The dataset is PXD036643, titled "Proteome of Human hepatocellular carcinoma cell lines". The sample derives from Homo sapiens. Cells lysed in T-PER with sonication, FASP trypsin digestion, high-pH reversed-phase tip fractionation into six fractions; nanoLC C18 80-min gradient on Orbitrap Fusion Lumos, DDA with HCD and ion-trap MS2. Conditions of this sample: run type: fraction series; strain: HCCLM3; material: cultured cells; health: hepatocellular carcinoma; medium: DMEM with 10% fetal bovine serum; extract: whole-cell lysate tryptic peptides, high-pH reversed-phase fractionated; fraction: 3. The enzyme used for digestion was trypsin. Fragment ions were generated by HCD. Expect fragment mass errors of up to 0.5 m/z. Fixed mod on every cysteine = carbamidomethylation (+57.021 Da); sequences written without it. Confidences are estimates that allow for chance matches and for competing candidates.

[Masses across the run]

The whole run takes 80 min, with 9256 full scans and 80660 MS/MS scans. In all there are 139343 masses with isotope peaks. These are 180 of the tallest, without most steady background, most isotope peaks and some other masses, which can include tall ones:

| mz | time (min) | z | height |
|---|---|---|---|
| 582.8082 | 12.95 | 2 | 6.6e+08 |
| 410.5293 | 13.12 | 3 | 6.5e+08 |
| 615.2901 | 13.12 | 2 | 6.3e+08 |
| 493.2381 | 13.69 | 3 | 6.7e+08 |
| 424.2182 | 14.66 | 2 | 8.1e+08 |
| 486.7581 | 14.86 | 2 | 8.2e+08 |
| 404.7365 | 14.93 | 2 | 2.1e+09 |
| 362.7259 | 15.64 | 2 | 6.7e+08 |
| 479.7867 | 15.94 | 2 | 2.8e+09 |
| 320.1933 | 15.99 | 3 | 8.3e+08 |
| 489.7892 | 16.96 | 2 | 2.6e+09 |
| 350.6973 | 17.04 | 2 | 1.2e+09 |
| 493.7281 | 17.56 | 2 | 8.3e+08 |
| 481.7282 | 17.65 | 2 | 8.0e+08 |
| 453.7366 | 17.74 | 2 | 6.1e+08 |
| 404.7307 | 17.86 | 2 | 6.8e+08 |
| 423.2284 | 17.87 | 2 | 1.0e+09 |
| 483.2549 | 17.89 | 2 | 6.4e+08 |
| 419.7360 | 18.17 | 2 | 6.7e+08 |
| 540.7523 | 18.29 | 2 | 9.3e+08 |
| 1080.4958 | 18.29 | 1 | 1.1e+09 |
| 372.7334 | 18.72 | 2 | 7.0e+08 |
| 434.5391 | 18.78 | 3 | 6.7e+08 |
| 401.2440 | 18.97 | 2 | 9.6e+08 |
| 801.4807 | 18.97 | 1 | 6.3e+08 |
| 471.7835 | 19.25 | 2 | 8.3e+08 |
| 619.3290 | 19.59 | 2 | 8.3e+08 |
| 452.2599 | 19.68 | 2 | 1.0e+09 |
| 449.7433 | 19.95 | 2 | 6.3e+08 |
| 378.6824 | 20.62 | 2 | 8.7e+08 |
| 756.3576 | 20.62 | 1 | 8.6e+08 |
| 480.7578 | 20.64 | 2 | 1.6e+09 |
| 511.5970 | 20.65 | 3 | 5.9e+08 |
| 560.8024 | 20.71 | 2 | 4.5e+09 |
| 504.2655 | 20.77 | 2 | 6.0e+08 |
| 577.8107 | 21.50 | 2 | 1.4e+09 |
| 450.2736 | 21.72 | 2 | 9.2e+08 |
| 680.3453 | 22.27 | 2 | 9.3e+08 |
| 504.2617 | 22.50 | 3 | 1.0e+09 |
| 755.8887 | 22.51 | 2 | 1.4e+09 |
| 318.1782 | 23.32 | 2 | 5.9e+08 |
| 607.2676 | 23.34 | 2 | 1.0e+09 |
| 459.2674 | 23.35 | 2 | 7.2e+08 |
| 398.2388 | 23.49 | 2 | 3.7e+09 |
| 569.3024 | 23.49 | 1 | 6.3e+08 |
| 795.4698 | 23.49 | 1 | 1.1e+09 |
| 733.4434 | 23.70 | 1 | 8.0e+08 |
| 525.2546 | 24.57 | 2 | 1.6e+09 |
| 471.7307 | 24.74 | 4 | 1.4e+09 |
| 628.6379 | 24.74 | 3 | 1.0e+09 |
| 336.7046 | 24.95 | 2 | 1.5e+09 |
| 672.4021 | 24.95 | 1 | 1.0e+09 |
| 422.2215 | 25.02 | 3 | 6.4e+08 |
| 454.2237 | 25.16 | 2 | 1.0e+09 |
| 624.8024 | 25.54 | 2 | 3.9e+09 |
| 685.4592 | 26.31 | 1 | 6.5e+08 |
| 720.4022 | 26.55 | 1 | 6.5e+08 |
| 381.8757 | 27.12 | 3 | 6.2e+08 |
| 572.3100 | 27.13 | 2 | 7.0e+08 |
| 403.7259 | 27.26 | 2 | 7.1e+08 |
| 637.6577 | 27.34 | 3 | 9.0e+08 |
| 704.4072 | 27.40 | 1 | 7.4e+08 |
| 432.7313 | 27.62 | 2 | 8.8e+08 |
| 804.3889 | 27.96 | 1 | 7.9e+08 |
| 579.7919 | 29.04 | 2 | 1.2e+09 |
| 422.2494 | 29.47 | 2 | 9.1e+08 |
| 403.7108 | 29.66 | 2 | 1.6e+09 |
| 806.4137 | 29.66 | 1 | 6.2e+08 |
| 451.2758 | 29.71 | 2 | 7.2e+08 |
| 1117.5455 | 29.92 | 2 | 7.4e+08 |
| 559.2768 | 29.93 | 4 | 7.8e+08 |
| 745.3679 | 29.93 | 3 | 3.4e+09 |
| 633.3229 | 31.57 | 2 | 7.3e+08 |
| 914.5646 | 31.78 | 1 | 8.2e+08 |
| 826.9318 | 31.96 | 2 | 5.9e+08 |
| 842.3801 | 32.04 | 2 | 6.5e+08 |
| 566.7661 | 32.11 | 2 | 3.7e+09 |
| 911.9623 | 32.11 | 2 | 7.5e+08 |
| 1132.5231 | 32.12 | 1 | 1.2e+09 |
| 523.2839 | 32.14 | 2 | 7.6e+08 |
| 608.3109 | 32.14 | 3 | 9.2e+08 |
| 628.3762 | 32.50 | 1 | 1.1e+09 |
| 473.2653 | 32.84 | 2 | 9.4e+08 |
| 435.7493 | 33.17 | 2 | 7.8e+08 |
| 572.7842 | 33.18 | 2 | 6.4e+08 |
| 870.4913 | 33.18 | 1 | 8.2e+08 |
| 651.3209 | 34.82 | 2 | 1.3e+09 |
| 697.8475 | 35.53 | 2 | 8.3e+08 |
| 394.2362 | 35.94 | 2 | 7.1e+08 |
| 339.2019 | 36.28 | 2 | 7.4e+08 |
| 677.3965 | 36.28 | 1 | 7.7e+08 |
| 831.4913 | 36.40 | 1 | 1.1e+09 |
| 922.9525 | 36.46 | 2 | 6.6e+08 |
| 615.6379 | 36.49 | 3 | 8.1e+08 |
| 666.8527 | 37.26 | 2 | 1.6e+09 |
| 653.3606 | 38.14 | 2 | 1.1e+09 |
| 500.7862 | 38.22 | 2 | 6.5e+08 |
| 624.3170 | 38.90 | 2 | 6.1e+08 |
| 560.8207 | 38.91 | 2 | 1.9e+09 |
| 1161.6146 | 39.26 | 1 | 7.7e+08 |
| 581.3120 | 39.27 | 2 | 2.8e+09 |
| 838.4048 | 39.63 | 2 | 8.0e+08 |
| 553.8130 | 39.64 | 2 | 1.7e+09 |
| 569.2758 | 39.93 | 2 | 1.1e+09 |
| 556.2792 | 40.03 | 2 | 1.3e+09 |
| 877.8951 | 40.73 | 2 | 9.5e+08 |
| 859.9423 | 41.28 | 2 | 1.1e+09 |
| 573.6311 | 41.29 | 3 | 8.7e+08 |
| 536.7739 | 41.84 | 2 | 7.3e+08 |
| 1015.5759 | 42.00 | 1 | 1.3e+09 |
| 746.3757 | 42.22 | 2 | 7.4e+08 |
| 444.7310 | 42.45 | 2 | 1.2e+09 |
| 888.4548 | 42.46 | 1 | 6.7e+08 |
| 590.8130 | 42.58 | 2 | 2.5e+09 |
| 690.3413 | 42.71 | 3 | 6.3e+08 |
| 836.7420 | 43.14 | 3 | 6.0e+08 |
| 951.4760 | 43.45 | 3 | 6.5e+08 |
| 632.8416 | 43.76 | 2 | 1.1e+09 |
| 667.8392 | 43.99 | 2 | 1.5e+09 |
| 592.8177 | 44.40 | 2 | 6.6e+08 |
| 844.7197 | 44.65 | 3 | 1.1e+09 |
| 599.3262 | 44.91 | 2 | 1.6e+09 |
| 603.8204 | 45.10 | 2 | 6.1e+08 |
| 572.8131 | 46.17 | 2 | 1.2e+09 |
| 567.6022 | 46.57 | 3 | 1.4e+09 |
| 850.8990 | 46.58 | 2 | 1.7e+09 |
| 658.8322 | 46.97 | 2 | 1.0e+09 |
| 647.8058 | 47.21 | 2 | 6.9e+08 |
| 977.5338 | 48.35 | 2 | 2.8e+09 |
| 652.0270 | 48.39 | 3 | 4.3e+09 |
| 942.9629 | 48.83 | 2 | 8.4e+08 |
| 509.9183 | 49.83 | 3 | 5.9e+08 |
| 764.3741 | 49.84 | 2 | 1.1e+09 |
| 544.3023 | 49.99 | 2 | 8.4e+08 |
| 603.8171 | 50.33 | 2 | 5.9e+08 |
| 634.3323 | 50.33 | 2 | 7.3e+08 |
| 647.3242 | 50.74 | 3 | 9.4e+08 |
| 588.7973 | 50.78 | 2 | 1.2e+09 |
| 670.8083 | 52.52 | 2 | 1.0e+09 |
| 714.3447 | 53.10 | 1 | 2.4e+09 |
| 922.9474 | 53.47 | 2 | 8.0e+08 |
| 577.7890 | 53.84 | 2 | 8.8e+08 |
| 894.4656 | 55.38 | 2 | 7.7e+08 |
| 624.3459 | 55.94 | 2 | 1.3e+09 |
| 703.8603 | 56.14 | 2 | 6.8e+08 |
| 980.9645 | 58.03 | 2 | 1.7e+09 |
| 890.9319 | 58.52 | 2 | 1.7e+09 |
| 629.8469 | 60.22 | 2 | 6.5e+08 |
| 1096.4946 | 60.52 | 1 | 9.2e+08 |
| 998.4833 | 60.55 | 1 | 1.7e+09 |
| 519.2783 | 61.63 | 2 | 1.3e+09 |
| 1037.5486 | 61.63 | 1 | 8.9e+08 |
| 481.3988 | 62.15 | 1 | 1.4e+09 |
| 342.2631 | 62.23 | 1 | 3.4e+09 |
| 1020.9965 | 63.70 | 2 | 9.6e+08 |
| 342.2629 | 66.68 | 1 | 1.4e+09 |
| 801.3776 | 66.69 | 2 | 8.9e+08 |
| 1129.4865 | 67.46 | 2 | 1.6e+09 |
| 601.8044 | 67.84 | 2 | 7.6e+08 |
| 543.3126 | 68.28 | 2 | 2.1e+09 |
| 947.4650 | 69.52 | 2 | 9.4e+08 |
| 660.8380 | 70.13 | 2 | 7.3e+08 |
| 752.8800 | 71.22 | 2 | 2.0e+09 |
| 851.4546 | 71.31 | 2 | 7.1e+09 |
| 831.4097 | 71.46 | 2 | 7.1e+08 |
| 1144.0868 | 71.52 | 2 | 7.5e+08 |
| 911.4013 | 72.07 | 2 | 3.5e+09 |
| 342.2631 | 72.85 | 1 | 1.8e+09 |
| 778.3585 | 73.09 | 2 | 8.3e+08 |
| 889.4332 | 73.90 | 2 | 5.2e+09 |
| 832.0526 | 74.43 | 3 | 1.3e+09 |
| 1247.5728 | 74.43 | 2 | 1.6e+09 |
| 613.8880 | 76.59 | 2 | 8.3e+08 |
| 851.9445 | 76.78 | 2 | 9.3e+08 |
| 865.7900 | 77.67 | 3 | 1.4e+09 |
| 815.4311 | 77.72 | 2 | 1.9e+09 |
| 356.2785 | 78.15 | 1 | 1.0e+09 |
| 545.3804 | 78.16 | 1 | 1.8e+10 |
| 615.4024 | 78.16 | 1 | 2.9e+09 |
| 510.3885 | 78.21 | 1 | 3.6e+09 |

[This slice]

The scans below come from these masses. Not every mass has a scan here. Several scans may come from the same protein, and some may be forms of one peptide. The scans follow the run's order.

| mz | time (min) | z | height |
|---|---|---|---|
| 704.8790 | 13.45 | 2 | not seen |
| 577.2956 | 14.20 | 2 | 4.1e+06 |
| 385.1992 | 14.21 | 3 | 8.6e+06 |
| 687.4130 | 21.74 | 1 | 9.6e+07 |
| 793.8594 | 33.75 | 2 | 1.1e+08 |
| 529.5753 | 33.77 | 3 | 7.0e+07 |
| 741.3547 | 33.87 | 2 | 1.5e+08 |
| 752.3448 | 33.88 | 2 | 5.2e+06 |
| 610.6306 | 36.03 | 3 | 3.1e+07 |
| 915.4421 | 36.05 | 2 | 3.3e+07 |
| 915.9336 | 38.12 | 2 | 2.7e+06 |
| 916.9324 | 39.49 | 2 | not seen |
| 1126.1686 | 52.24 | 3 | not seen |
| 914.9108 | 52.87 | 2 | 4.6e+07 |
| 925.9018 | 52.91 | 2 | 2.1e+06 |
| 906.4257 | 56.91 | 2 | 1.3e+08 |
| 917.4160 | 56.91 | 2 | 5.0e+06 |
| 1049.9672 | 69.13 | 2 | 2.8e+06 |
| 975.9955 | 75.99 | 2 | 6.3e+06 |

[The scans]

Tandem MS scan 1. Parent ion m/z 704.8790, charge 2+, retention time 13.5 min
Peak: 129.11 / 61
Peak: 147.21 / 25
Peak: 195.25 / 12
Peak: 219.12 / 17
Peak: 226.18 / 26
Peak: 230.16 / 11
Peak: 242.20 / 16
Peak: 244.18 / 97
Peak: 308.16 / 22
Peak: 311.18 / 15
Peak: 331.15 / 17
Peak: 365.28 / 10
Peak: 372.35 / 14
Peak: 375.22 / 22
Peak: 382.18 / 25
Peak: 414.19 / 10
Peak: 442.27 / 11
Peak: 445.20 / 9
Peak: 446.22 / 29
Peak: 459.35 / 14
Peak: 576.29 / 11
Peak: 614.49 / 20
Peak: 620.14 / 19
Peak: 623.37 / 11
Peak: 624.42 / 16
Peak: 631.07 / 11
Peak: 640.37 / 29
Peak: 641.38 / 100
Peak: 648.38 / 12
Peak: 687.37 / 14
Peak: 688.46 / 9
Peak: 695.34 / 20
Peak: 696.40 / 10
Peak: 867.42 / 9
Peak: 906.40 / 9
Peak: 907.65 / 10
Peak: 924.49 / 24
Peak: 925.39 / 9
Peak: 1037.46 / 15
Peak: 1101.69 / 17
Best hit: LGHGDNTTQLKPK
ID confidence: firm
Other possibilities: none in contention
Assignments:
Peak: 129.11 / 61 y1-H2O
Peak: 147.21 / 25 y1
Peak: 195.25 / 12 ?
Peak: 219.12 / 17 ?
Peak: 226.18 / 26 y2-H2O
Peak: 230.16 / 11 ?
Peak: 242.20 / 16 ?
Peak: 244.18 / 97 y2
Peak: 308.16 / 22 b3
Peak: 311.18 / 15 ?
Peak: 331.15 / 17 ?
Peak: 365.28 / 10 b4
Peak: 372.35 / 14 y3
Peak: 375.22 / 22 ?
Peak: 382.18 / 25 ?
Peak: 414.19 / 10 ?
Peak: 442.27 / 11 ?
Peak: 445.20 / 9 ?
Peak: 446.22 / 29 ?
Peak: 459.35 / 14 ?
Peak: 576.29 / 11 b6-H2O
Peak: 614.49 / 20 ?
Peak: 620.14 / 19 y11²⁺
Peak: 623.37 / 11 ?
Peak: 624.42 / 16 ?
Peak: 631.07 / 11 ?
Peak: 640.37 / 29 ?
Peak: 641.38 / 100 ?
Peak: 648.38 / 12 y12²⁺
Peak: 687.37 / 14 ?
Peak: 688.46 / 9 ?
Peak: 695.34 / 20 b7
Peak: 696.40 / 10 b7+i
Peak: 867.42 / 9 ?
Peak: 906.40 / 9 b9-H2O
Peak: 907.65 / 10 ?
Peak: 924.49 / 24 b9
Peak: 925.39 / 9 b9+i
Peak: 1037.46 / 15 b10
Peak: 1101.69 / 17 y10

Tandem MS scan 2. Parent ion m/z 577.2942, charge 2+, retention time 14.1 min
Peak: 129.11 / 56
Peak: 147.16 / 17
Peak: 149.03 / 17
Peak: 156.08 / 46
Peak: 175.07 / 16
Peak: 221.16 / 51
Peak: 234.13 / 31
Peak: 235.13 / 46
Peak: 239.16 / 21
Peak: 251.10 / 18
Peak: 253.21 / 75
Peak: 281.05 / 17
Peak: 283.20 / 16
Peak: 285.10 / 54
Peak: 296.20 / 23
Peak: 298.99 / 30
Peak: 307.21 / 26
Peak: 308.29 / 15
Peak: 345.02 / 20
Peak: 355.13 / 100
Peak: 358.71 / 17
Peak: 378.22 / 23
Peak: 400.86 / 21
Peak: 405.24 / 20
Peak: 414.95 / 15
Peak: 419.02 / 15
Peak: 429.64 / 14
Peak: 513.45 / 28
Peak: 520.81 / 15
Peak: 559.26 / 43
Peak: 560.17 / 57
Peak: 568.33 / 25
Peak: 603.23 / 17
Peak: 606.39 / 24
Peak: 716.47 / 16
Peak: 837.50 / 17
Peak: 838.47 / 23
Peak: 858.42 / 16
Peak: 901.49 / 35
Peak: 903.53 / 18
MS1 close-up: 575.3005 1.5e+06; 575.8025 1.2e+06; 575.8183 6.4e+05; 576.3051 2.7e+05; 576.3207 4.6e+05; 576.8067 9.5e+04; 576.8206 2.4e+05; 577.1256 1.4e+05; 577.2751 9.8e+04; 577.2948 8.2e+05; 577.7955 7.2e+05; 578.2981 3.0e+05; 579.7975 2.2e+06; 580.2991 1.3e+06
Best hit: GTHHGLLANPH
ID confidence: firm
Other possibilities: none in contention
Assignments:
Peak: 129.11 / 56 ?
Peak: 147.16 / 17 ?
Peak: 149.03 / 17 ?
Peak: 156.08 / 46 y1
Peak: 175.07 / 16 ?
Peak: 221.16 / 51 ?
Peak: 234.13 / 31 ?
Peak: 235.13 / 46 y2-H2O
Peak: 239.16 / 21 ?
Peak: 251.10 / 18 ?
Peak: 253.21 / 75 y2
Peak: 281.05 / 17 ?
Peak: 283.20 / 16 ?
Peak: 285.10 / 54 ?
Peak: 296.20 / 23 b3
Peak: 298.99 / 30 ?
Peak: 307.21 / 26 ?
Peak: 308.29 / 15 ?
Peak: 345.02 / 20 ?
Peak: 355.13 / 100 ?
Peak: 358.71 / 17 ?
Peak: 378.22 / 23 ?
Peak: 400.86 / 21 ?
Peak: 405.24 / 20 a4
Peak: 414.95 / 15 ?
Peak: 419.02 / 15 ?
Peak: 429.64 / 14 ?
Peak: 513.45 / 28 ?
Peak: 520.81 / 15 ?
Peak: 559.26 / 43 ?
Peak: 560.17 / 57 ?
Peak: 568.33 / 25 precursor-H2O²⁺
Peak: 603.23 / 17 b6
Peak: 606.39 / 24 ?
Peak: 716.47 / 16 b7
Peak: 837.50 / 17 ?
Peak: 838.47 / 23 ?
Peak: 858.42 / 16 y8
Peak: 901.49 / 35 b9
Peak: 903.53 / 18 ?

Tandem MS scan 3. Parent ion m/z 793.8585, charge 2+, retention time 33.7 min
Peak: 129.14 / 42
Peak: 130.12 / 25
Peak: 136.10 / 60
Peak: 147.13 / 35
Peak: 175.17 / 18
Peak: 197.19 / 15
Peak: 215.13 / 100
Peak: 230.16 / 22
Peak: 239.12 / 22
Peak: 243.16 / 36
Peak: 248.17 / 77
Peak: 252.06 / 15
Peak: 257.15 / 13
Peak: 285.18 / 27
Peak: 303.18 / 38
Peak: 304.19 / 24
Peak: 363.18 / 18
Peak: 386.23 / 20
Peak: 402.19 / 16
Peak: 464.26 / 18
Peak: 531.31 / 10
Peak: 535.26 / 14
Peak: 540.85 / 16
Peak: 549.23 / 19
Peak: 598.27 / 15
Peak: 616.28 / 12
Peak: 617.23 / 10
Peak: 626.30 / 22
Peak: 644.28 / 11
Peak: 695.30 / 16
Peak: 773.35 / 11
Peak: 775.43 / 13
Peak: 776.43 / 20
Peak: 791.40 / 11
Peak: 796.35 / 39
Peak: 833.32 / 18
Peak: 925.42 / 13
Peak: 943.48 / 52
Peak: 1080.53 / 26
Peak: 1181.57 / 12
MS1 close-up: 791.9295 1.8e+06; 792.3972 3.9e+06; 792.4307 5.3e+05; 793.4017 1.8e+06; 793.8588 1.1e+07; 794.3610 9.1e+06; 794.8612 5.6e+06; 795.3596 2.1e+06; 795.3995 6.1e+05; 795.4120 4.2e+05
Best hit: EIYTHFTCATDTK
ID confidence: firm
Other possibilities: none in contention
Assignments:
Peak: 129.14 / 42 y1-H2O
Peak: 130.12 / 25 ?
Peak: 136.10 / 60 imm. Y
Peak: 147.13 / 35 y1
Peak: 175.17 / 18 ?
Peak: 197.19 / 15 ?
Peak: 215.13 / 100 a2
Peak: 230.16 / 22 y2-H2O
Peak: 239.12 / 22 ?
Peak: 243.16 / 36 b2
Peak: 248.17 / 77 y2
Peak: 252.06 / 15 ?
Peak: 257.15 / 13 ?
Peak: 285.18 / 27 ?
Peak: 303.18 / 38 ?
Peak: 304.19 / 24 ?
Peak: 363.18 / 18 y3
Peak: 386.23 / 20 ?
Peak: 402.19 / 16 ?
Peak: 464.26 / 18 y4
Peak: 531.31 / 10 ?
Peak: 535.26 / 14 y5
Peak: 540.85 / 16 y9²⁺
Peak: 549.23 / 19 ?
Peak: 598.27 / 15 ?
Peak: 616.28 / 12 a5
Peak: 617.23 / 10 ?
Peak: 626.30 / 22 b5-H2O
Peak: 644.28 / 11 b5
Peak: 695.30 / 16 y6
Peak: 773.35 / 11 b6-H2O
Peak: 775.43 / 13 ?
Peak: 776.43 / 20 ?
Peak: 791.40 / 11 b6
Peak: 796.35 / 39 y7
Peak: 833.32 / 18 ?
Peak: 925.42 / 13 y8-H2O
Peak: 943.48 / 52 y8
Peak: 1080.53 / 26 y9
Peak: 1181.57 / 12 y10

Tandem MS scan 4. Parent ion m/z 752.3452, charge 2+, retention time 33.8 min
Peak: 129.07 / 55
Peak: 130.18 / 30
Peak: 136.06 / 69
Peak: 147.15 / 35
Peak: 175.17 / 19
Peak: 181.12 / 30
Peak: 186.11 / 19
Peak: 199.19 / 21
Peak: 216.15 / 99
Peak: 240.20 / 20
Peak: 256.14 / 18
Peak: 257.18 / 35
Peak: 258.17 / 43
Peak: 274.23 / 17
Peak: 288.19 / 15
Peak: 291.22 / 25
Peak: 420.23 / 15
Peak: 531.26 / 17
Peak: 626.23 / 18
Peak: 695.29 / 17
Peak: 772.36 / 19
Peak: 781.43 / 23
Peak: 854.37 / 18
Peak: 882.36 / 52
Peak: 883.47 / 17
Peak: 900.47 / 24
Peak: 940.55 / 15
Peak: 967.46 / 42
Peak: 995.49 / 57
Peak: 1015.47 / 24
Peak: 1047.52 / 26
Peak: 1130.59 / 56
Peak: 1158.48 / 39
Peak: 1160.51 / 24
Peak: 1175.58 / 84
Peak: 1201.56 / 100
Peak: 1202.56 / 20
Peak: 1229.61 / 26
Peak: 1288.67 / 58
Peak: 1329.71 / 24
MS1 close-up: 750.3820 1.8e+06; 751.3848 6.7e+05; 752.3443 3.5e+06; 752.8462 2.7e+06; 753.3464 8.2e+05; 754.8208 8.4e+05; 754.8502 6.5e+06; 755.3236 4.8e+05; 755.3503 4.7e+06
Best hit: SQICDNAALYAQK with a sodium ion in place of a proton (+21.982 Da) (unlocalised)
ID confidence: good
Other possibilities: none in contention
Assignments:
Peak: 129.07 / 55 y1-H2O
Peak: 130.18 / 30 ?
Peak: 136.06 / 69 imm. Y
Peak: 147.15 / 35 y1
Peak: 175.17 / 19 ?
Peak: 181.12 / 30 ?
Peak: 186.11 / 19 ?
Peak: 199.19 / 21 b2-NH3
Peak: 216.15 / 99 b2
Peak: 240.20 / 20 ?
Peak: 256.14 / 18 ?
Peak: 257.18 / 35 y2-H2O
Peak: 258.17 / 43 y2-NH3
Peak: 274.23 / 17 ?
Peak: 288.19 / 15 ?
Peak: 291.22 / 25 ?
Peak: 420.23 / 15 ?
Peak: 531.26 / 17 ?
Peak: 626.23 / 18 b5
Peak: 695.29 / 17 ?
Peak: 772.36 / 19 ?
Peak: 781.43 / 23 ?
Peak: 854.37 / 18 a8
Peak: 882.36 / 52 b8
Peak: 883.47 / 17 b8+i
Peak: 900.47 / 24 ?
Peak: 940.55 / 15 ?
Peak: 967.46 / 42 ?
Peak: 995.49 / 57 b9
Peak: 1015.47 / 24 y9
Peak: 1047.52 / 26 ?
Peak: 1130.59 / 56 ?
Peak: 1158.48 / 39 b10
Peak: 1160.51 / 24 ?
Peak: 1175.58 / 84 y10
Peak: 1201.56 / 100 ?
Peak: 1202.56 / 20 ?
Peak: 1229.61 / 26 b11
Peak: 1288.67 / 58 y11
Peak: 1329.71 / 24 ?

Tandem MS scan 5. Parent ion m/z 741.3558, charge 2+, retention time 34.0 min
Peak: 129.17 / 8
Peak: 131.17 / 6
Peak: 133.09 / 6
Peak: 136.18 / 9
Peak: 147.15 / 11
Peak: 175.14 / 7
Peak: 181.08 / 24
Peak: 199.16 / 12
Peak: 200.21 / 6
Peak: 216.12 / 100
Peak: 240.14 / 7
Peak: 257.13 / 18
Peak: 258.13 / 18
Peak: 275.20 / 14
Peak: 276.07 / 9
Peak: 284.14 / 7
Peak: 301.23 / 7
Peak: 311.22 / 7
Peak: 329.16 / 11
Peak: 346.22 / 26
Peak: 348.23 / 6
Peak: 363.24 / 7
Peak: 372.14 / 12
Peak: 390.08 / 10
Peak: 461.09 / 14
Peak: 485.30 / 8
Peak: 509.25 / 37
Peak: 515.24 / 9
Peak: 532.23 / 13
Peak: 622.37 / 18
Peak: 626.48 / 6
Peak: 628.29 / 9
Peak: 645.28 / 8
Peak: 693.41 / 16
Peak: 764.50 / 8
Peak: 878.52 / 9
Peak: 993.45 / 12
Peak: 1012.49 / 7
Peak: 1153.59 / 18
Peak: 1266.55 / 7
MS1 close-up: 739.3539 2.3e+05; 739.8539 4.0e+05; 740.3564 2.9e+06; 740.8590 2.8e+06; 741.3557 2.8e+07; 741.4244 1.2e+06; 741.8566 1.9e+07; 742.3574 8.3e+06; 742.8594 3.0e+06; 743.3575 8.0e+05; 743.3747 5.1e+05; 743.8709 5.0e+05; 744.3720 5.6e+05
Compared with scan 4, the neutral mass is about 21.98 Da lighter. The peaks in common include that scan's b2 and y1. Shifted by that mass: scan 4's y9 to 993.45, y10 to 1153.59, y11 to 1266.55.
Best hit: SQICDNAALYAQK
ID confidence: firm
Other possibilities: none in contention
Assignments:
Peak: 129.17 / 8 y1-H2O
Peak: 131.17 / 6 ?
Peak: 133.09 / 6 ?
Peak: 136.18 / 9 imm. Y
Peak: 147.15 / 11 y1
Peak: 175.14 / 7 ?
Peak: 181.08 / 24 ?
Peak: 199.16 / 12 b2-NH3
Peak: 200.21 / 6 ?
Peak: 216.12 / 100 b2
Peak: 240.14 / 7 ?
Peak: 257.13 / 18 y2-H2O
Peak: 258.13 / 18 y2-NH3
Peak: 275.20 / 14 y2
Peak: 276.07 / 9 ?
Peak: 284.14 / 7 ?
Peak: 301.23 / 7 a3
Peak: 311.22 / 7 b3-H2O
Peak: 329.16 / 11 b3
Peak: 346.22 / 26 y3
Peak: 348.23 / 6 ?
Peak: 363.24 / 7 ?
Peak: 372.14 / 12 ?
Peak: 390.08 / 10 ?
Peak: 461.09 / 14 ?
Peak: 485.30 / 8 ?
Peak: 509.25 / 37 y4
Peak: 515.24 / 9 ?
Peak: 532.23 / 13 ?
Peak: 622.37 / 18 y5
Peak: 626.48 / 6 ?
Peak: 628.29 / 9 ?
Peak: 645.28 / 8 ?
Peak: 693.41 / 16 y6
Peak: 764.50 / 8 y7
Peak: 878.52 / 9 y8
Peak: 993.45 / 12 y9
Peak: 1012.49 / 7 ?
Peak: 1153.59 / 18 y10
Peak: 1266.55 / 7 y11

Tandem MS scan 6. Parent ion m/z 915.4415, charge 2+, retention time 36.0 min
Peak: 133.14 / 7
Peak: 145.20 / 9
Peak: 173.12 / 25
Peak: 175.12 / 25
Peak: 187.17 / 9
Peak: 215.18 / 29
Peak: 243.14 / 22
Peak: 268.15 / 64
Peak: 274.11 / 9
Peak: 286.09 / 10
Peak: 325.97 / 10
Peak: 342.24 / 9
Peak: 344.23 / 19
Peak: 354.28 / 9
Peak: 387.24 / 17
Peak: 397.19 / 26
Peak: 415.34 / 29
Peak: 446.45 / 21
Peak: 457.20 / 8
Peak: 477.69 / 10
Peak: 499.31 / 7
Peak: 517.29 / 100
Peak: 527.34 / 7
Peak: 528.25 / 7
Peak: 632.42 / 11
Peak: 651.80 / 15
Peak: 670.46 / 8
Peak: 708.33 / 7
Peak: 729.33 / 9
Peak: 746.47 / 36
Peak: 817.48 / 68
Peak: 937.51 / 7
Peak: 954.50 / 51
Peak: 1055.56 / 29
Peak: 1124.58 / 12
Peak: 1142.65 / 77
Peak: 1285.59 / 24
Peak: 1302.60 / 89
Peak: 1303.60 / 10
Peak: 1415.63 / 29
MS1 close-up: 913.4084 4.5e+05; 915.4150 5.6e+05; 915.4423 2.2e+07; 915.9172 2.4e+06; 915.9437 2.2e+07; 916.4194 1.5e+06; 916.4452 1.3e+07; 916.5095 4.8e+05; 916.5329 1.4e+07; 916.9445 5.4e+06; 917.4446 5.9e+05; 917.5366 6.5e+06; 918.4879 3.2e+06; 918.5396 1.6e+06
Best hit: ATIELCSTHANDASALR
ID confidence: firm
Other possibilities: none in contention
Assignments:
Peak: 133.14 / 7 ?
Peak: 145.20 / 9 a2
Peak: 173.12 / 25 b2
Peak: 175.12 / 25 y1
Peak: 187.17 / 9 ?
Peak: 215.18 / 29 ?
Peak: 243.14 / 22 ?
Peak: 268.15 / 64 b3-H2O
Peak: 274.11 / 9 ?
Peak: 286.09 / 10 b3
Peak: 325.97 / 10 ?
Peak: 342.24 / 9 y3-NH3
Peak: 344.23 / 19 ?
Peak: 354.28 / 9 ?
Peak: 387.24 / 17 a4
Peak: 397.19 / 26 b4-H2O
Peak: 415.34 / 29 b4
Peak: 446.45 / 21 y4
Peak: 457.20 / 8 ?
Peak: 477.69 / 10 y9²⁺
Peak: 499.31 / 7 y5-H2O
Peak: 517.29 / 100 y5
Peak: 527.34 / 7 ?
Peak: 528.25 / 7 ?
Peak: 632.42 / 11 y6
Peak: 651.80 / 15 y12²⁺
Peak: 670.46 / 8 b6-H2O
Peak: 708.33 / 7 y13²⁺
Peak: 729.33 / 9 y7-NH3
Peak: 746.47 / 36 y7
Peak: 817.48 / 68 y8
Peak: 937.51 / 7 y9-NH3
Peak: 954.50 / 51 y9
Peak: 1055.56 / 29 y10
Peak: 1124.58 / 12 y11-H2O
Peak: 1142.65 / 77 y11
Peak: 1285.59 / 24 y12-NH3 or a12
Peak: 1302.60 / 89 y12
Peak: 1303.60 / 10 y12+i
Peak: 1415.63 / 29 y13

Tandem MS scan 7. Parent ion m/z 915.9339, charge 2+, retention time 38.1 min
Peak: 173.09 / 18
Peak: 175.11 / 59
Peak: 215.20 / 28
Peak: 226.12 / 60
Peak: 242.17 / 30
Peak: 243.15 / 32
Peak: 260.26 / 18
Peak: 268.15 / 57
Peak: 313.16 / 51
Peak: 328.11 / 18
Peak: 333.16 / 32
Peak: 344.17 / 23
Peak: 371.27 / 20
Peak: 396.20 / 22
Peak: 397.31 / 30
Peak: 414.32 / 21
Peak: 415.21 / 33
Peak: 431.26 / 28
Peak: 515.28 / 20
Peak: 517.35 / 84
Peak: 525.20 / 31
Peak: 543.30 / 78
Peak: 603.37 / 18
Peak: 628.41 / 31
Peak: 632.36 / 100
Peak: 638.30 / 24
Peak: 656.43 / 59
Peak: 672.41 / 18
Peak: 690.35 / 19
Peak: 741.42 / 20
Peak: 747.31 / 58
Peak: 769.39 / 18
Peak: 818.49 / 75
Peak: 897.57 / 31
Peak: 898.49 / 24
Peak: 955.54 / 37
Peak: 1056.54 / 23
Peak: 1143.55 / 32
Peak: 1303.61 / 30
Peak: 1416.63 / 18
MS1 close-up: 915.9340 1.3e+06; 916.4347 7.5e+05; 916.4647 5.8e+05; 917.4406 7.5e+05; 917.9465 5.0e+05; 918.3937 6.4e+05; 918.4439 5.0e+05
Compared with scan 6, this peptide measures about 0.98 Da heavier. Shared peaks include scan 6's b2, b4, y1, y5 and y6.
Best hit: ATIELCSTHAN[Deamidated]DASALR
ID confidence: firm
Other possibilities: none in contention
Assignments:
Peak: 173.09 / 18 b2
Peak: 175.11 / 59 y1
Peak: 215.20 / 28 ?
Peak: 226.12 / 60 ?
Peak: 242.17 / 30 ?
Peak: 243.15 / 32 ?
Peak: 260.26 / 18 ?
Peak: 268.15 / 57 b3-H2O
Peak: 313.16 / 51 ?
Peak: 328.11 / 18 ?
Peak: 333.16 / 32 ?
Peak: 344.17 / 23 ?
Peak: 371.27 / 20 ?
Peak: 396.20 / 22 ?
Peak: 397.31 / 30 b4-H2O
Peak: 414.32 / 21 ?
Peak: 415.21 / 33 b4
Peak: 431.26 / 28 ?
Peak: 515.28 / 20 ?
Peak: 517.35 / 84 y5
Peak: 525.20 / 31 ?
Peak: 543.30 / 78 ?
Peak: 603.37 / 18 ?
Peak: 628.41 / 31 ?
Peak: 632.36 / 100 y6
Peak: 638.30 / 24 ?
Peak: 656.43 / 59 ?
Peak: 672.41 / 18 ?
Peak: 690.35 / 19 ?
Peak: 741.42 / 20 ?
Peak: 747.31 / 58 y7
Peak: 769.39 / 18 ?
Peak: 818.49 / 75 y8
Peak: 897.57 / 31 ?
Peak: 898.49 / 24 ?
Peak: 955.54 / 37 y9
Peak: 1056.54 / 23 y10
Peak: 1143.55 / 32 y11
Peak: 1303.61 / 30 y12
Peak: 1416.63 / 18 y13

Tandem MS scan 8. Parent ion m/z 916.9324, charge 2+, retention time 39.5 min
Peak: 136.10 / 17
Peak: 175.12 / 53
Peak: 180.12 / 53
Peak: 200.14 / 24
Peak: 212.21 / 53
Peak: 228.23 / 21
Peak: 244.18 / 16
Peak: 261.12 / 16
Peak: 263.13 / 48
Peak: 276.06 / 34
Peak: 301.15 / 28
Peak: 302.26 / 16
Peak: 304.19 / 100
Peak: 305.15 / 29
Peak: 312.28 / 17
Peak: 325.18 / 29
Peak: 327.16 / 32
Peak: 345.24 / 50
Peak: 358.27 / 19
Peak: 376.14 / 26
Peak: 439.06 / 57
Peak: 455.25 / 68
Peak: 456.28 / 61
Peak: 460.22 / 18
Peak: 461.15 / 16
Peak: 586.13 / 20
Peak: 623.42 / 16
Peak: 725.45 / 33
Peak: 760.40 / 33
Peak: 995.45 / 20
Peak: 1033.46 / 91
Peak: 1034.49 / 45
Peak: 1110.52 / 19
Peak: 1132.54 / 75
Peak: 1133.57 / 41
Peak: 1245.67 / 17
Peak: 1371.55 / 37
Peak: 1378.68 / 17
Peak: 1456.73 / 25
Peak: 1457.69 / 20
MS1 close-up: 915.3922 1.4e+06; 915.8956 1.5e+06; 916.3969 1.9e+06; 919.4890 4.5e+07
Best hit: LGGQVMHDEFGEGTVTR
ID confidence: good
Other possibilities: IM[Oxidation]DPNIVGSEHYDVAR picked at isotope +1 (speculative)
The evidence is split between these peptides.
Assignments for the first candidate:
Peak: 136.10 / 17 ?
Peak: 175.12 / 53 y1
Peak: 180.12 / 53 ?
Peak: 200.14 / 24 a3
Peak: 212.21 / 53 ?
Peak: 228.23 / 21 b3
Peak: 244.18 / 16 ?
Peak: 261.12 / 16 ?
Peak: 263.13 / 48 ?
Peak: 276.06 / 34 y2
Peak: 301.15 / 28 ?
Peak: 302.26 / 16 ?
Peak: 304.19 / 100 ?
Peak: 305.15 / 29 ?
Peak: 312.28 / 17 ?
Peak: 325.18 / 29 ?
Peak: 327.16 / 32 ?
Peak: 345.24 / 50 ?
Peak: 358.27 / 19 y3-NH3
Peak: 376.14 / 26 ?
Peak: 439.06 / 57 ?
Peak: 455.25 / 68 b5
Peak: 456.28 / 61 ?
Peak: 460.22 / 18 ?
Peak: 461.15 / 16 ?
Peak: 586.13 / 20 b6
Peak: 623.42 / 16 ?
Peak: 725.45 / 33 ?
Peak: 760.40 / 33 ?
Peak: 995.45 / 20 y9
Peak: 1033.46 / 91 ?
Peak: 1034.49 / 45 ?
Peak: 1110.52 / 19 y10
Peak: 1132.54 / 75 ?
Peak: 1133.57 / 41 ?
Peak: 1245.67 / 17 ?
Peak: 1371.55 / 37 ?
Peak: 1378.68 / 17 y12
Peak: 1456.73 / 25 ?
Peak: 1457.69 / 20 ?

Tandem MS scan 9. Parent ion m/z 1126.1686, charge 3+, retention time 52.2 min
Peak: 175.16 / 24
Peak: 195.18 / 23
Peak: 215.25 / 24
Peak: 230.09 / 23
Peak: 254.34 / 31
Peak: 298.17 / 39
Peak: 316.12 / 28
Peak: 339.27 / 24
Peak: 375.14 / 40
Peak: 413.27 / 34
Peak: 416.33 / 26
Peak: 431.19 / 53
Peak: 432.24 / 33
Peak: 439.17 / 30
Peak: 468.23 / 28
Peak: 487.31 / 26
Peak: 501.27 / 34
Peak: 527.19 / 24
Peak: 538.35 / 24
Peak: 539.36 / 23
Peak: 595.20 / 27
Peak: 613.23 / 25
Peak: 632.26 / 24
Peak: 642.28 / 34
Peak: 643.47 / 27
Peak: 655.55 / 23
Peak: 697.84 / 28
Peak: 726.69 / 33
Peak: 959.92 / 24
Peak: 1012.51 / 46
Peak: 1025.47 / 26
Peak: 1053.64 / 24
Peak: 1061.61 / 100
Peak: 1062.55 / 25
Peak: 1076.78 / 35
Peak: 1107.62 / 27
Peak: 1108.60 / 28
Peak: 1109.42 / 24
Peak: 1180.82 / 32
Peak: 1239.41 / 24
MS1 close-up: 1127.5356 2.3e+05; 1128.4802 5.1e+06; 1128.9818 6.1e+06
Best hit: GTLENSNSPVPEFSHGIGISNADSQSTCDAER
ID confidence: tentative
Other possibilities: none in contention
Assignments:
Peak: 175.16 / 24 y1
Peak: 195.18 / 23 ?
Peak: 215.25 / 24 ?
Peak: 230.09 / 23 ?
Peak: 254.34 / 31 ?
Peak: 298.17 / 39 ?
Peak: 316.12 / 28 ?
Peak: 339.27 / 24 ?
Peak: 375.14 / 40 y3
Peak: 413.27 / 34 ?
Peak: 416.33 / 26 ?
Peak: 431.19 / 53 ?
Peak: 432.24 / 33 ?
Peak: 439.17 / 30 ?
Peak: 468.23 / 28 ?
Peak: 487.31 / 26 a5
Peak: 501.27 / 34 ?
Peak: 527.19 / 24 y9²⁺
Peak: 538.35 / 24 ?
Peak: 539.36 / 23 ?
Peak: 595.20 / 27 ?
Peak: 613.23 / 25 ?
Peak: 632.26 / 24 y5-H2O
Peak: 642.28 / 34 ?
Peak: 643.47 / 27 ?
Peak: 655.55 / 23 ?
Peak: 697.84 / 28 ?
Peak: 726.69 / 33 ?
Peak: 959.92 / 24 y18²⁺ or b19-H2O²⁺
Peak: 1012.51 / 46 b20²⁺
Peak: 1025.47 / 26 ?
Peak: 1053.64 / 24 y9
Peak: 1061.61 / 100 ?
Peak: 1062.55 / 25 ?
Peak: 1076.78 / 35 y20²⁺
Peak: 1107.62 / 27 ?
Peak: 1108.60 / 28 ?
Peak: 1109.42 / 24 ?
Peak: 1180.82 / 32 ?
Peak: 1239.41 / 24 y11

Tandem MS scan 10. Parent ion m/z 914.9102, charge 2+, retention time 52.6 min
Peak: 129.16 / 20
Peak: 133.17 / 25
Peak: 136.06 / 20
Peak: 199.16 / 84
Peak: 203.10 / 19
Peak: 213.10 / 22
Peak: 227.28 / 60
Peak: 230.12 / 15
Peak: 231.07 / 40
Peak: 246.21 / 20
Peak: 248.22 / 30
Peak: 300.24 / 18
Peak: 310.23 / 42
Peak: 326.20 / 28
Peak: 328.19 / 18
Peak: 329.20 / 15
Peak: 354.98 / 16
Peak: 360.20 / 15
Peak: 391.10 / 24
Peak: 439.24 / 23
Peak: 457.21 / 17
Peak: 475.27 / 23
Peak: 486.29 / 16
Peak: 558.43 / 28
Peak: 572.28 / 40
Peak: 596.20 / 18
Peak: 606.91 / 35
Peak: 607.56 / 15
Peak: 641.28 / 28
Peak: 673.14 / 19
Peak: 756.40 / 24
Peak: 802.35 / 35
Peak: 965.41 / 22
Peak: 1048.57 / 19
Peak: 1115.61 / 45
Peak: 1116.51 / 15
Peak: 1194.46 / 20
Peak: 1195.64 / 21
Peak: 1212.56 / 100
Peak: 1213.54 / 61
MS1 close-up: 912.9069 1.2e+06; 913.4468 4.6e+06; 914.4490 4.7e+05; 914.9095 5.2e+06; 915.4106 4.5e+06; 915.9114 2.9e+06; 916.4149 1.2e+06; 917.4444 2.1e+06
Best hit: LLTECPPMMDTEYTK
ID confidence: firm
Other possibilities: none in contention
Assignments:
Peak: 129.16 / 20 y1-H2O
Peak: 133.17 / 25 ?
Peak: 136.06 / 20 imm. Y
Peak: 199.16 / 84 a2
Peak: 203.10 / 19 ?
Peak: 213.10 / 22 ?
Peak: 227.28 / 60 b2
Peak: 230.12 / 15 y2-H2O
Peak: 231.07 / 40 ?
Peak: 246.21 / 20 ?
Peak: 248.22 / 30 y2
Peak: 300.24 / 18 a3
Peak: 310.23 / 42 b3-H2O
Peak: 326.20 / 28 ?
Peak: 328.19 / 18 b3
Peak: 329.20 / 15 ?
Peak: 354.98 / 16 ?
Peak: 360.20 / 15 ?
Peak: 391.10 / 24 ?
Peak: 439.24 / 23 b4-H2O
Peak: 457.21 / 17 b4
Peak: 475.27 / 23 ?
Peak: 486.29 / 16 ?
Peak: 558.43 / 28 y9²⁺
Peak: 572.28 / 40 ?
Peak: 596.20 / 18 ?
Peak: 606.91 / 35 y10²⁺
Peak: 607.56 / 15 ?
Peak: 641.28 / 28 y5
Peak: 673.14 / 19 ?
Peak: 756.40 / 24 y6
Peak: 802.35 / 35 ?
Peak: 965.41 / 22 ?
Peak: 1048.57 / 19 ?
Peak: 1115.61 / 45 y9
Peak: 1116.51 / 15 y9+i
Peak: 1194.46 / 20 ?
Peak: 1195.64 / 21 y10-NH3
Peak: 1212.56 / 100 y10
Peak: 1213.54 / 61 y10+i

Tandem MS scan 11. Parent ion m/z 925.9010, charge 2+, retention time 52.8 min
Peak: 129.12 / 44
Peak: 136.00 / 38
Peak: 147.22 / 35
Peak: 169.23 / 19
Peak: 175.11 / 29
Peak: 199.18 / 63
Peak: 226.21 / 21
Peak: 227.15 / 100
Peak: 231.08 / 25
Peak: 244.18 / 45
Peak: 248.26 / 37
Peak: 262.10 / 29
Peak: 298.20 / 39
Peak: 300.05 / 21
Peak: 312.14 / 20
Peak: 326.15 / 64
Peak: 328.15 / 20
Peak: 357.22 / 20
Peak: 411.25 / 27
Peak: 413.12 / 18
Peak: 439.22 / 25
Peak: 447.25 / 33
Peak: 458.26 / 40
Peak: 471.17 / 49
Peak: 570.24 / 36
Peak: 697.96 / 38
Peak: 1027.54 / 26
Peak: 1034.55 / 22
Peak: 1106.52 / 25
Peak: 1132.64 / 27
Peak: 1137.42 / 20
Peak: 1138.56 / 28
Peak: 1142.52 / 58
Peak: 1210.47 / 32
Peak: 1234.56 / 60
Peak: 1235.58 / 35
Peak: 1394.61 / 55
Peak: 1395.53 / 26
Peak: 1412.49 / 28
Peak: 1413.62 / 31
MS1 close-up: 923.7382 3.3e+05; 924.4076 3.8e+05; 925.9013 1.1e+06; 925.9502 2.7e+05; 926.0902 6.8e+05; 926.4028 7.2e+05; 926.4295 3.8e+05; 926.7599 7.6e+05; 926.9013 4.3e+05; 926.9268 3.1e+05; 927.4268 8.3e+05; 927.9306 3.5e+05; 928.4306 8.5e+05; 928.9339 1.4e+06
Relative to scan 10, the neutral mass is about 21.98 Da heavier. Recurring here: that scan's b2, b3 and y2. Moved by the same mass: scan 10's y9 to 1137.42, y10 to 1234.56.
Best hit: LLTECPPMMDTEYTK, carrying a sodium ion in place of a proton (+21.982 Da) at an undetermined site
ID confidence: good
Other possibilities: none in contention
Assignments:
Peak: 129.12 / 44 y1-H2O
Peak: 136.00 / 38 imm. Y
Peak: 147.22 / 35 y1
Peak: 169.23 / 19 ?
Peak: 175.11 / 29 ?
Peak: 199.18 / 63 a2
Peak: 226.21 / 21 ?
Peak: 227.15 / 100 b2
Peak: 231.08 / 25 y2-NH3
Peak: 244.18 / 45 ?
Peak: 248.26 / 37 y2
Peak: 262.10 / 29 ?
Peak: 298.20 / 39 ?
Peak: 300.05 / 21 a3
Peak: 312.14 / 20 ?
Peak: 326.15 / 64 ?
Peak: 328.15 / 20 b3
Peak: 357.22 / 20 ?
Peak: 411.25 / 27 y3
Peak: 413.12 / 18 ?
Peak: 439.22 / 25 b4-H2O
Peak: 447.25 / 33 ?
Peak: 458.26 / 40 ?
Peak: 471.17 / 49 ?
Peak: 570.24 / 36 ?
Peak: 697.96 / 38 y11²⁺
Peak: 1027.54 / 26 ?
Peak: 1034.55 / 22 ?
Peak: 1106.52 / 25 ?
Peak: 1132.64 / 27 ?
Peak: 1137.42 / 20 y9
Peak: 1138.56 / 28 ?
Peak: 1142.52 / 58 ?
Peak: 1210.47 / 32 b10
Peak: 1234.56 / 60 y10
Peak: 1235.58 / 35 y10+i
Peak: 1394.61 / 55 y11
Peak: 1395.53 / 26 y11+i
Peak: 1412.49 / 28 ?
Peak: 1413.62 / 31 ?

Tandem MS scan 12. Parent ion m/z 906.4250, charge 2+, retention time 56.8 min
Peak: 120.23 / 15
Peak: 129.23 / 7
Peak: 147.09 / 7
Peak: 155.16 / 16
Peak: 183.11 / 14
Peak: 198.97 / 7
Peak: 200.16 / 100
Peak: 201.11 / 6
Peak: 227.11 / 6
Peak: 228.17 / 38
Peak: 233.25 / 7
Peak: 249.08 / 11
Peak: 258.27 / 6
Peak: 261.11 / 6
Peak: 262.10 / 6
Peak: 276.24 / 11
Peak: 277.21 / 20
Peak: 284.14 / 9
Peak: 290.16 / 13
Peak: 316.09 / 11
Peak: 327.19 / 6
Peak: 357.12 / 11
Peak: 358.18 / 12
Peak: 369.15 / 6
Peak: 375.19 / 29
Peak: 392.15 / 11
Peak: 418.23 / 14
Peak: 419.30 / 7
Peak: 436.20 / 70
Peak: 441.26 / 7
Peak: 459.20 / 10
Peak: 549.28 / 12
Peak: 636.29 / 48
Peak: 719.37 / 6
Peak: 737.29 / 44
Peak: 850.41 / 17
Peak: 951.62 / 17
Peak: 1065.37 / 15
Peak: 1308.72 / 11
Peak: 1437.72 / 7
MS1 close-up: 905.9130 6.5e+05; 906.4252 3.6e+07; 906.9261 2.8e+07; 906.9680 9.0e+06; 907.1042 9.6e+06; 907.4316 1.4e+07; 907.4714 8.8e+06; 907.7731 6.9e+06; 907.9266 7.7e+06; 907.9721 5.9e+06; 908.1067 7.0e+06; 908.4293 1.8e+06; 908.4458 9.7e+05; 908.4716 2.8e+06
Best hit: NLFEDQNTLTSICEK
ID confidence: firm
Other possibilities: none in contention
Assignments:
Peak: 120.23 / 15 imm. F
Peak: 129.23 / 7 y1-H2O
Peak: 147.09 / 7 y1
Peak: 155.16 / 16 ?
Peak: 183.11 / 14 ?
Peak: 198.97 / 7 ?
Peak: 200.16 / 100 a2
Peak: 201.11 / 6 ?
Peak: 227.11 / 6 ?
Peak: 228.17 / 38 b2
Peak: 233.25 / 7 ?
Peak: 249.08 / 11 ?
Peak: 258.27 / 6 y2-H2O
Peak: 261.11 / 6 ?
Peak: 262.10 / 6 ?
Peak: 276.24 / 11 y2
Peak: 277.21 / 20 ?
Peak: 284.14 / 9 ?
Peak: 290.16 / 13 ?
Peak: 316.09 / 11 ?
Peak: 327.19 / 6 ?
Peak: 357.12 / 11 b3-H2O
Peak: 358.18 / 12 b3-NH3
Peak: 369.15 / 6 ?
Peak: 375.19 / 29 b3
Peak: 392.15 / 11 ?
Peak: 418.23 / 14 y3-H2O
Peak: 419.30 / 7 ?
Peak: 436.20 / 70 y3
Peak: 441.26 / 7 ?
Peak: 459.20 / 10 ?
Peak: 549.28 / 12 y4
Peak: 636.29 / 48 y5
Peak: 719.37 / 6 ?
Peak: 737.29 / 44 y6
Peak: 850.41 / 17 y7
Peak: 951.62 / 17 y8
Peak: 1065.37 / 15 y9
Peak: 1308.72 / 11 y11
Peak: 1437.72 / 7 y12

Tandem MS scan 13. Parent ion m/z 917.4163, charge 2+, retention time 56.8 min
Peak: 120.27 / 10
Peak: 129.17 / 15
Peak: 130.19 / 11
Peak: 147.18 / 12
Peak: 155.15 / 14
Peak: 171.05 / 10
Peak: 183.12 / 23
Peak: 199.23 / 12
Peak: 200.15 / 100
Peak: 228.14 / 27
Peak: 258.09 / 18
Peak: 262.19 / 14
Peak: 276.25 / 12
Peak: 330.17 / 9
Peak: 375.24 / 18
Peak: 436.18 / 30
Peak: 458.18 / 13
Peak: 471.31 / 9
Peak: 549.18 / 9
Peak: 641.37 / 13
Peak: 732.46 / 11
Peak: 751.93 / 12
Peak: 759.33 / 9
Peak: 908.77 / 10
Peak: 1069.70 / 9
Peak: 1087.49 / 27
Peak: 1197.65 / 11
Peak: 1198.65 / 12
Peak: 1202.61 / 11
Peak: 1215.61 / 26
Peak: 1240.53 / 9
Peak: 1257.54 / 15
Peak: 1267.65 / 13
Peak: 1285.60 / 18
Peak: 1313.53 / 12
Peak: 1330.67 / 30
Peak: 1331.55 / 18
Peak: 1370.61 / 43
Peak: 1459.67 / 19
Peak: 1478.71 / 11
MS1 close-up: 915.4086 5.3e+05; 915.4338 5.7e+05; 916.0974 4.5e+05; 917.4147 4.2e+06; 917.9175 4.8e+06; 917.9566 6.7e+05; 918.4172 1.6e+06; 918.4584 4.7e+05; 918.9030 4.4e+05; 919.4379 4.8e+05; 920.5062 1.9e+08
Best hit: none found

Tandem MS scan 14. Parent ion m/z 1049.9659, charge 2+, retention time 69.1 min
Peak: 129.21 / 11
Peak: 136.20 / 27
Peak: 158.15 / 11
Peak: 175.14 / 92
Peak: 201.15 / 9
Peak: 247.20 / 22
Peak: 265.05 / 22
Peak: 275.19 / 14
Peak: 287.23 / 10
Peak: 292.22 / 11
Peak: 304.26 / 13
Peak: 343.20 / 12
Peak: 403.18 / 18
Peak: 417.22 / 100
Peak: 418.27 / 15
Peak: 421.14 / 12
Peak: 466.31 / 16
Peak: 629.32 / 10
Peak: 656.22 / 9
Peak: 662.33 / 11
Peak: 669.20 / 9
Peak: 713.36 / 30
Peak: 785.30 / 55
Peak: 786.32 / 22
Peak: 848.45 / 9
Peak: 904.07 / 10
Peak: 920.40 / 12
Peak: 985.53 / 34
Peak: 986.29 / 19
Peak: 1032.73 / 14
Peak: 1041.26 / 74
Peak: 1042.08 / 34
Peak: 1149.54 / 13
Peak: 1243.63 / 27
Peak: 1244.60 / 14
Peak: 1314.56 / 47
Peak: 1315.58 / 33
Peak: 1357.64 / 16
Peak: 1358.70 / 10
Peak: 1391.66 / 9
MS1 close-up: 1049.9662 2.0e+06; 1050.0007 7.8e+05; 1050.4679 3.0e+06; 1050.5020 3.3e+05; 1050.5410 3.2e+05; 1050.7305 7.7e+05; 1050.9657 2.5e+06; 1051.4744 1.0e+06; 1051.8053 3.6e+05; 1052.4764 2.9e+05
Best hit: no peptide assigned

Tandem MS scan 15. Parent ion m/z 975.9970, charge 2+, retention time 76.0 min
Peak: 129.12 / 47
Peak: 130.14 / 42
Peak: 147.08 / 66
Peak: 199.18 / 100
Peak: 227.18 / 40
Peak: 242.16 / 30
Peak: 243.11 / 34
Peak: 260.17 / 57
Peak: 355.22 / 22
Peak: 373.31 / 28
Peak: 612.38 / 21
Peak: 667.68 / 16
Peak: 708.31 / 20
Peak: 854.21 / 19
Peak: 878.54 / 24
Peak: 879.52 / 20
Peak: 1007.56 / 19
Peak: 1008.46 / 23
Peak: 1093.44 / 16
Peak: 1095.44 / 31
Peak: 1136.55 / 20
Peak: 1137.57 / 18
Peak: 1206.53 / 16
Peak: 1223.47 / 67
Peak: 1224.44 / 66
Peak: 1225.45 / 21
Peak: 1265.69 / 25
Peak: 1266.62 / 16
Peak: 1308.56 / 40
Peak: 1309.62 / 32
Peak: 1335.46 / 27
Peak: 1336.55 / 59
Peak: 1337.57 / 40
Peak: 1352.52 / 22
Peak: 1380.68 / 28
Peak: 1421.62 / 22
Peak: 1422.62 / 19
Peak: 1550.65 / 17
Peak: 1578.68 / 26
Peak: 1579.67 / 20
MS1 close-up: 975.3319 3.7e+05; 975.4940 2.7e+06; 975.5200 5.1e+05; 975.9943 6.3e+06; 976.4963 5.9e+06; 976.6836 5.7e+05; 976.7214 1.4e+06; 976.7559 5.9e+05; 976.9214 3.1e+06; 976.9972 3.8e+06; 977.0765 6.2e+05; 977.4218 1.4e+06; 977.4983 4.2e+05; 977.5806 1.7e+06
Best hit: no reliable match

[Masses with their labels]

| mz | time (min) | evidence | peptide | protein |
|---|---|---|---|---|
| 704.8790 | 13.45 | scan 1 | LGHGDNTTQLKPK | HERC2 |
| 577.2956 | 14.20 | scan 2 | GTHHGLLANPH | ABCB7 |
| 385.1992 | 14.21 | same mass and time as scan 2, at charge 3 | GTHHGLLANPH | ABCB7 |
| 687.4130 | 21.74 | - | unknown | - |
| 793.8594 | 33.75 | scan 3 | EIYTHFTCATDTK | GNAI2 (or a close relative) |
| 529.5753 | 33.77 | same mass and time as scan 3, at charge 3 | EIYTHFTCATDTK | GNAI2 (or a close relative) |
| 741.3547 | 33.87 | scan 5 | SQICDNAALYAQK | CSE1L |
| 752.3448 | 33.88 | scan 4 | SQICDNAALYAQK with a sodium ion in place of a proton (+21.982 Da) (unlocalised) | CSE1L |
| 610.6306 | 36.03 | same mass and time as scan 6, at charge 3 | ATIELCSTHANDASALR | CSE1L |
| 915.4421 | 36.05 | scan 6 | ATIELCSTHANDASALR | CSE1L |
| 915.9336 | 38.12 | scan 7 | ATIELCSTHAN[Deamidated]DASALR | CSE1L |
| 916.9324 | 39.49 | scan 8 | LGGQVMHDEFGEGTVTR | HERC2 |
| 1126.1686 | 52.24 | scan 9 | GTLENSNSPVPEFSHGIGISNADSQSTCDAER (uncertain) | N4BP2, if the peptide is right |
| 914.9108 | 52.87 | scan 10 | LLTECPPMMDTEYTK | CSE1L |
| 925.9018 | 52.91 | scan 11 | LLTECPPMMDTEYTK, carrying a sodium ion in place of a proton (+21.982 Da) at an undetermined site | CSE1L |
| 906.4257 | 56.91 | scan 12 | NLFEDQNTLTSICEK | CSE1L |
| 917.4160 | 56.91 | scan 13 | unknown | - |
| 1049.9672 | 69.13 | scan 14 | unknown | - |
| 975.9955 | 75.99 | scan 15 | unknown | - |

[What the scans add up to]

- Scans 1 and 8: 2 peptides of E3 ubiquitin-protein ligase HERC2 (HERC2, O95714). These scans cover residues 2219-2235 and 3131-3143 of its 4834 residues.
- Scans 4, 5, 6, 7, 10, 11 and 12: 4 peptides of Exportin-2 (CSE1L, P55060). These scans cover residues 190-206, 269-281, 332-346 and 849-863 of its 971 residues.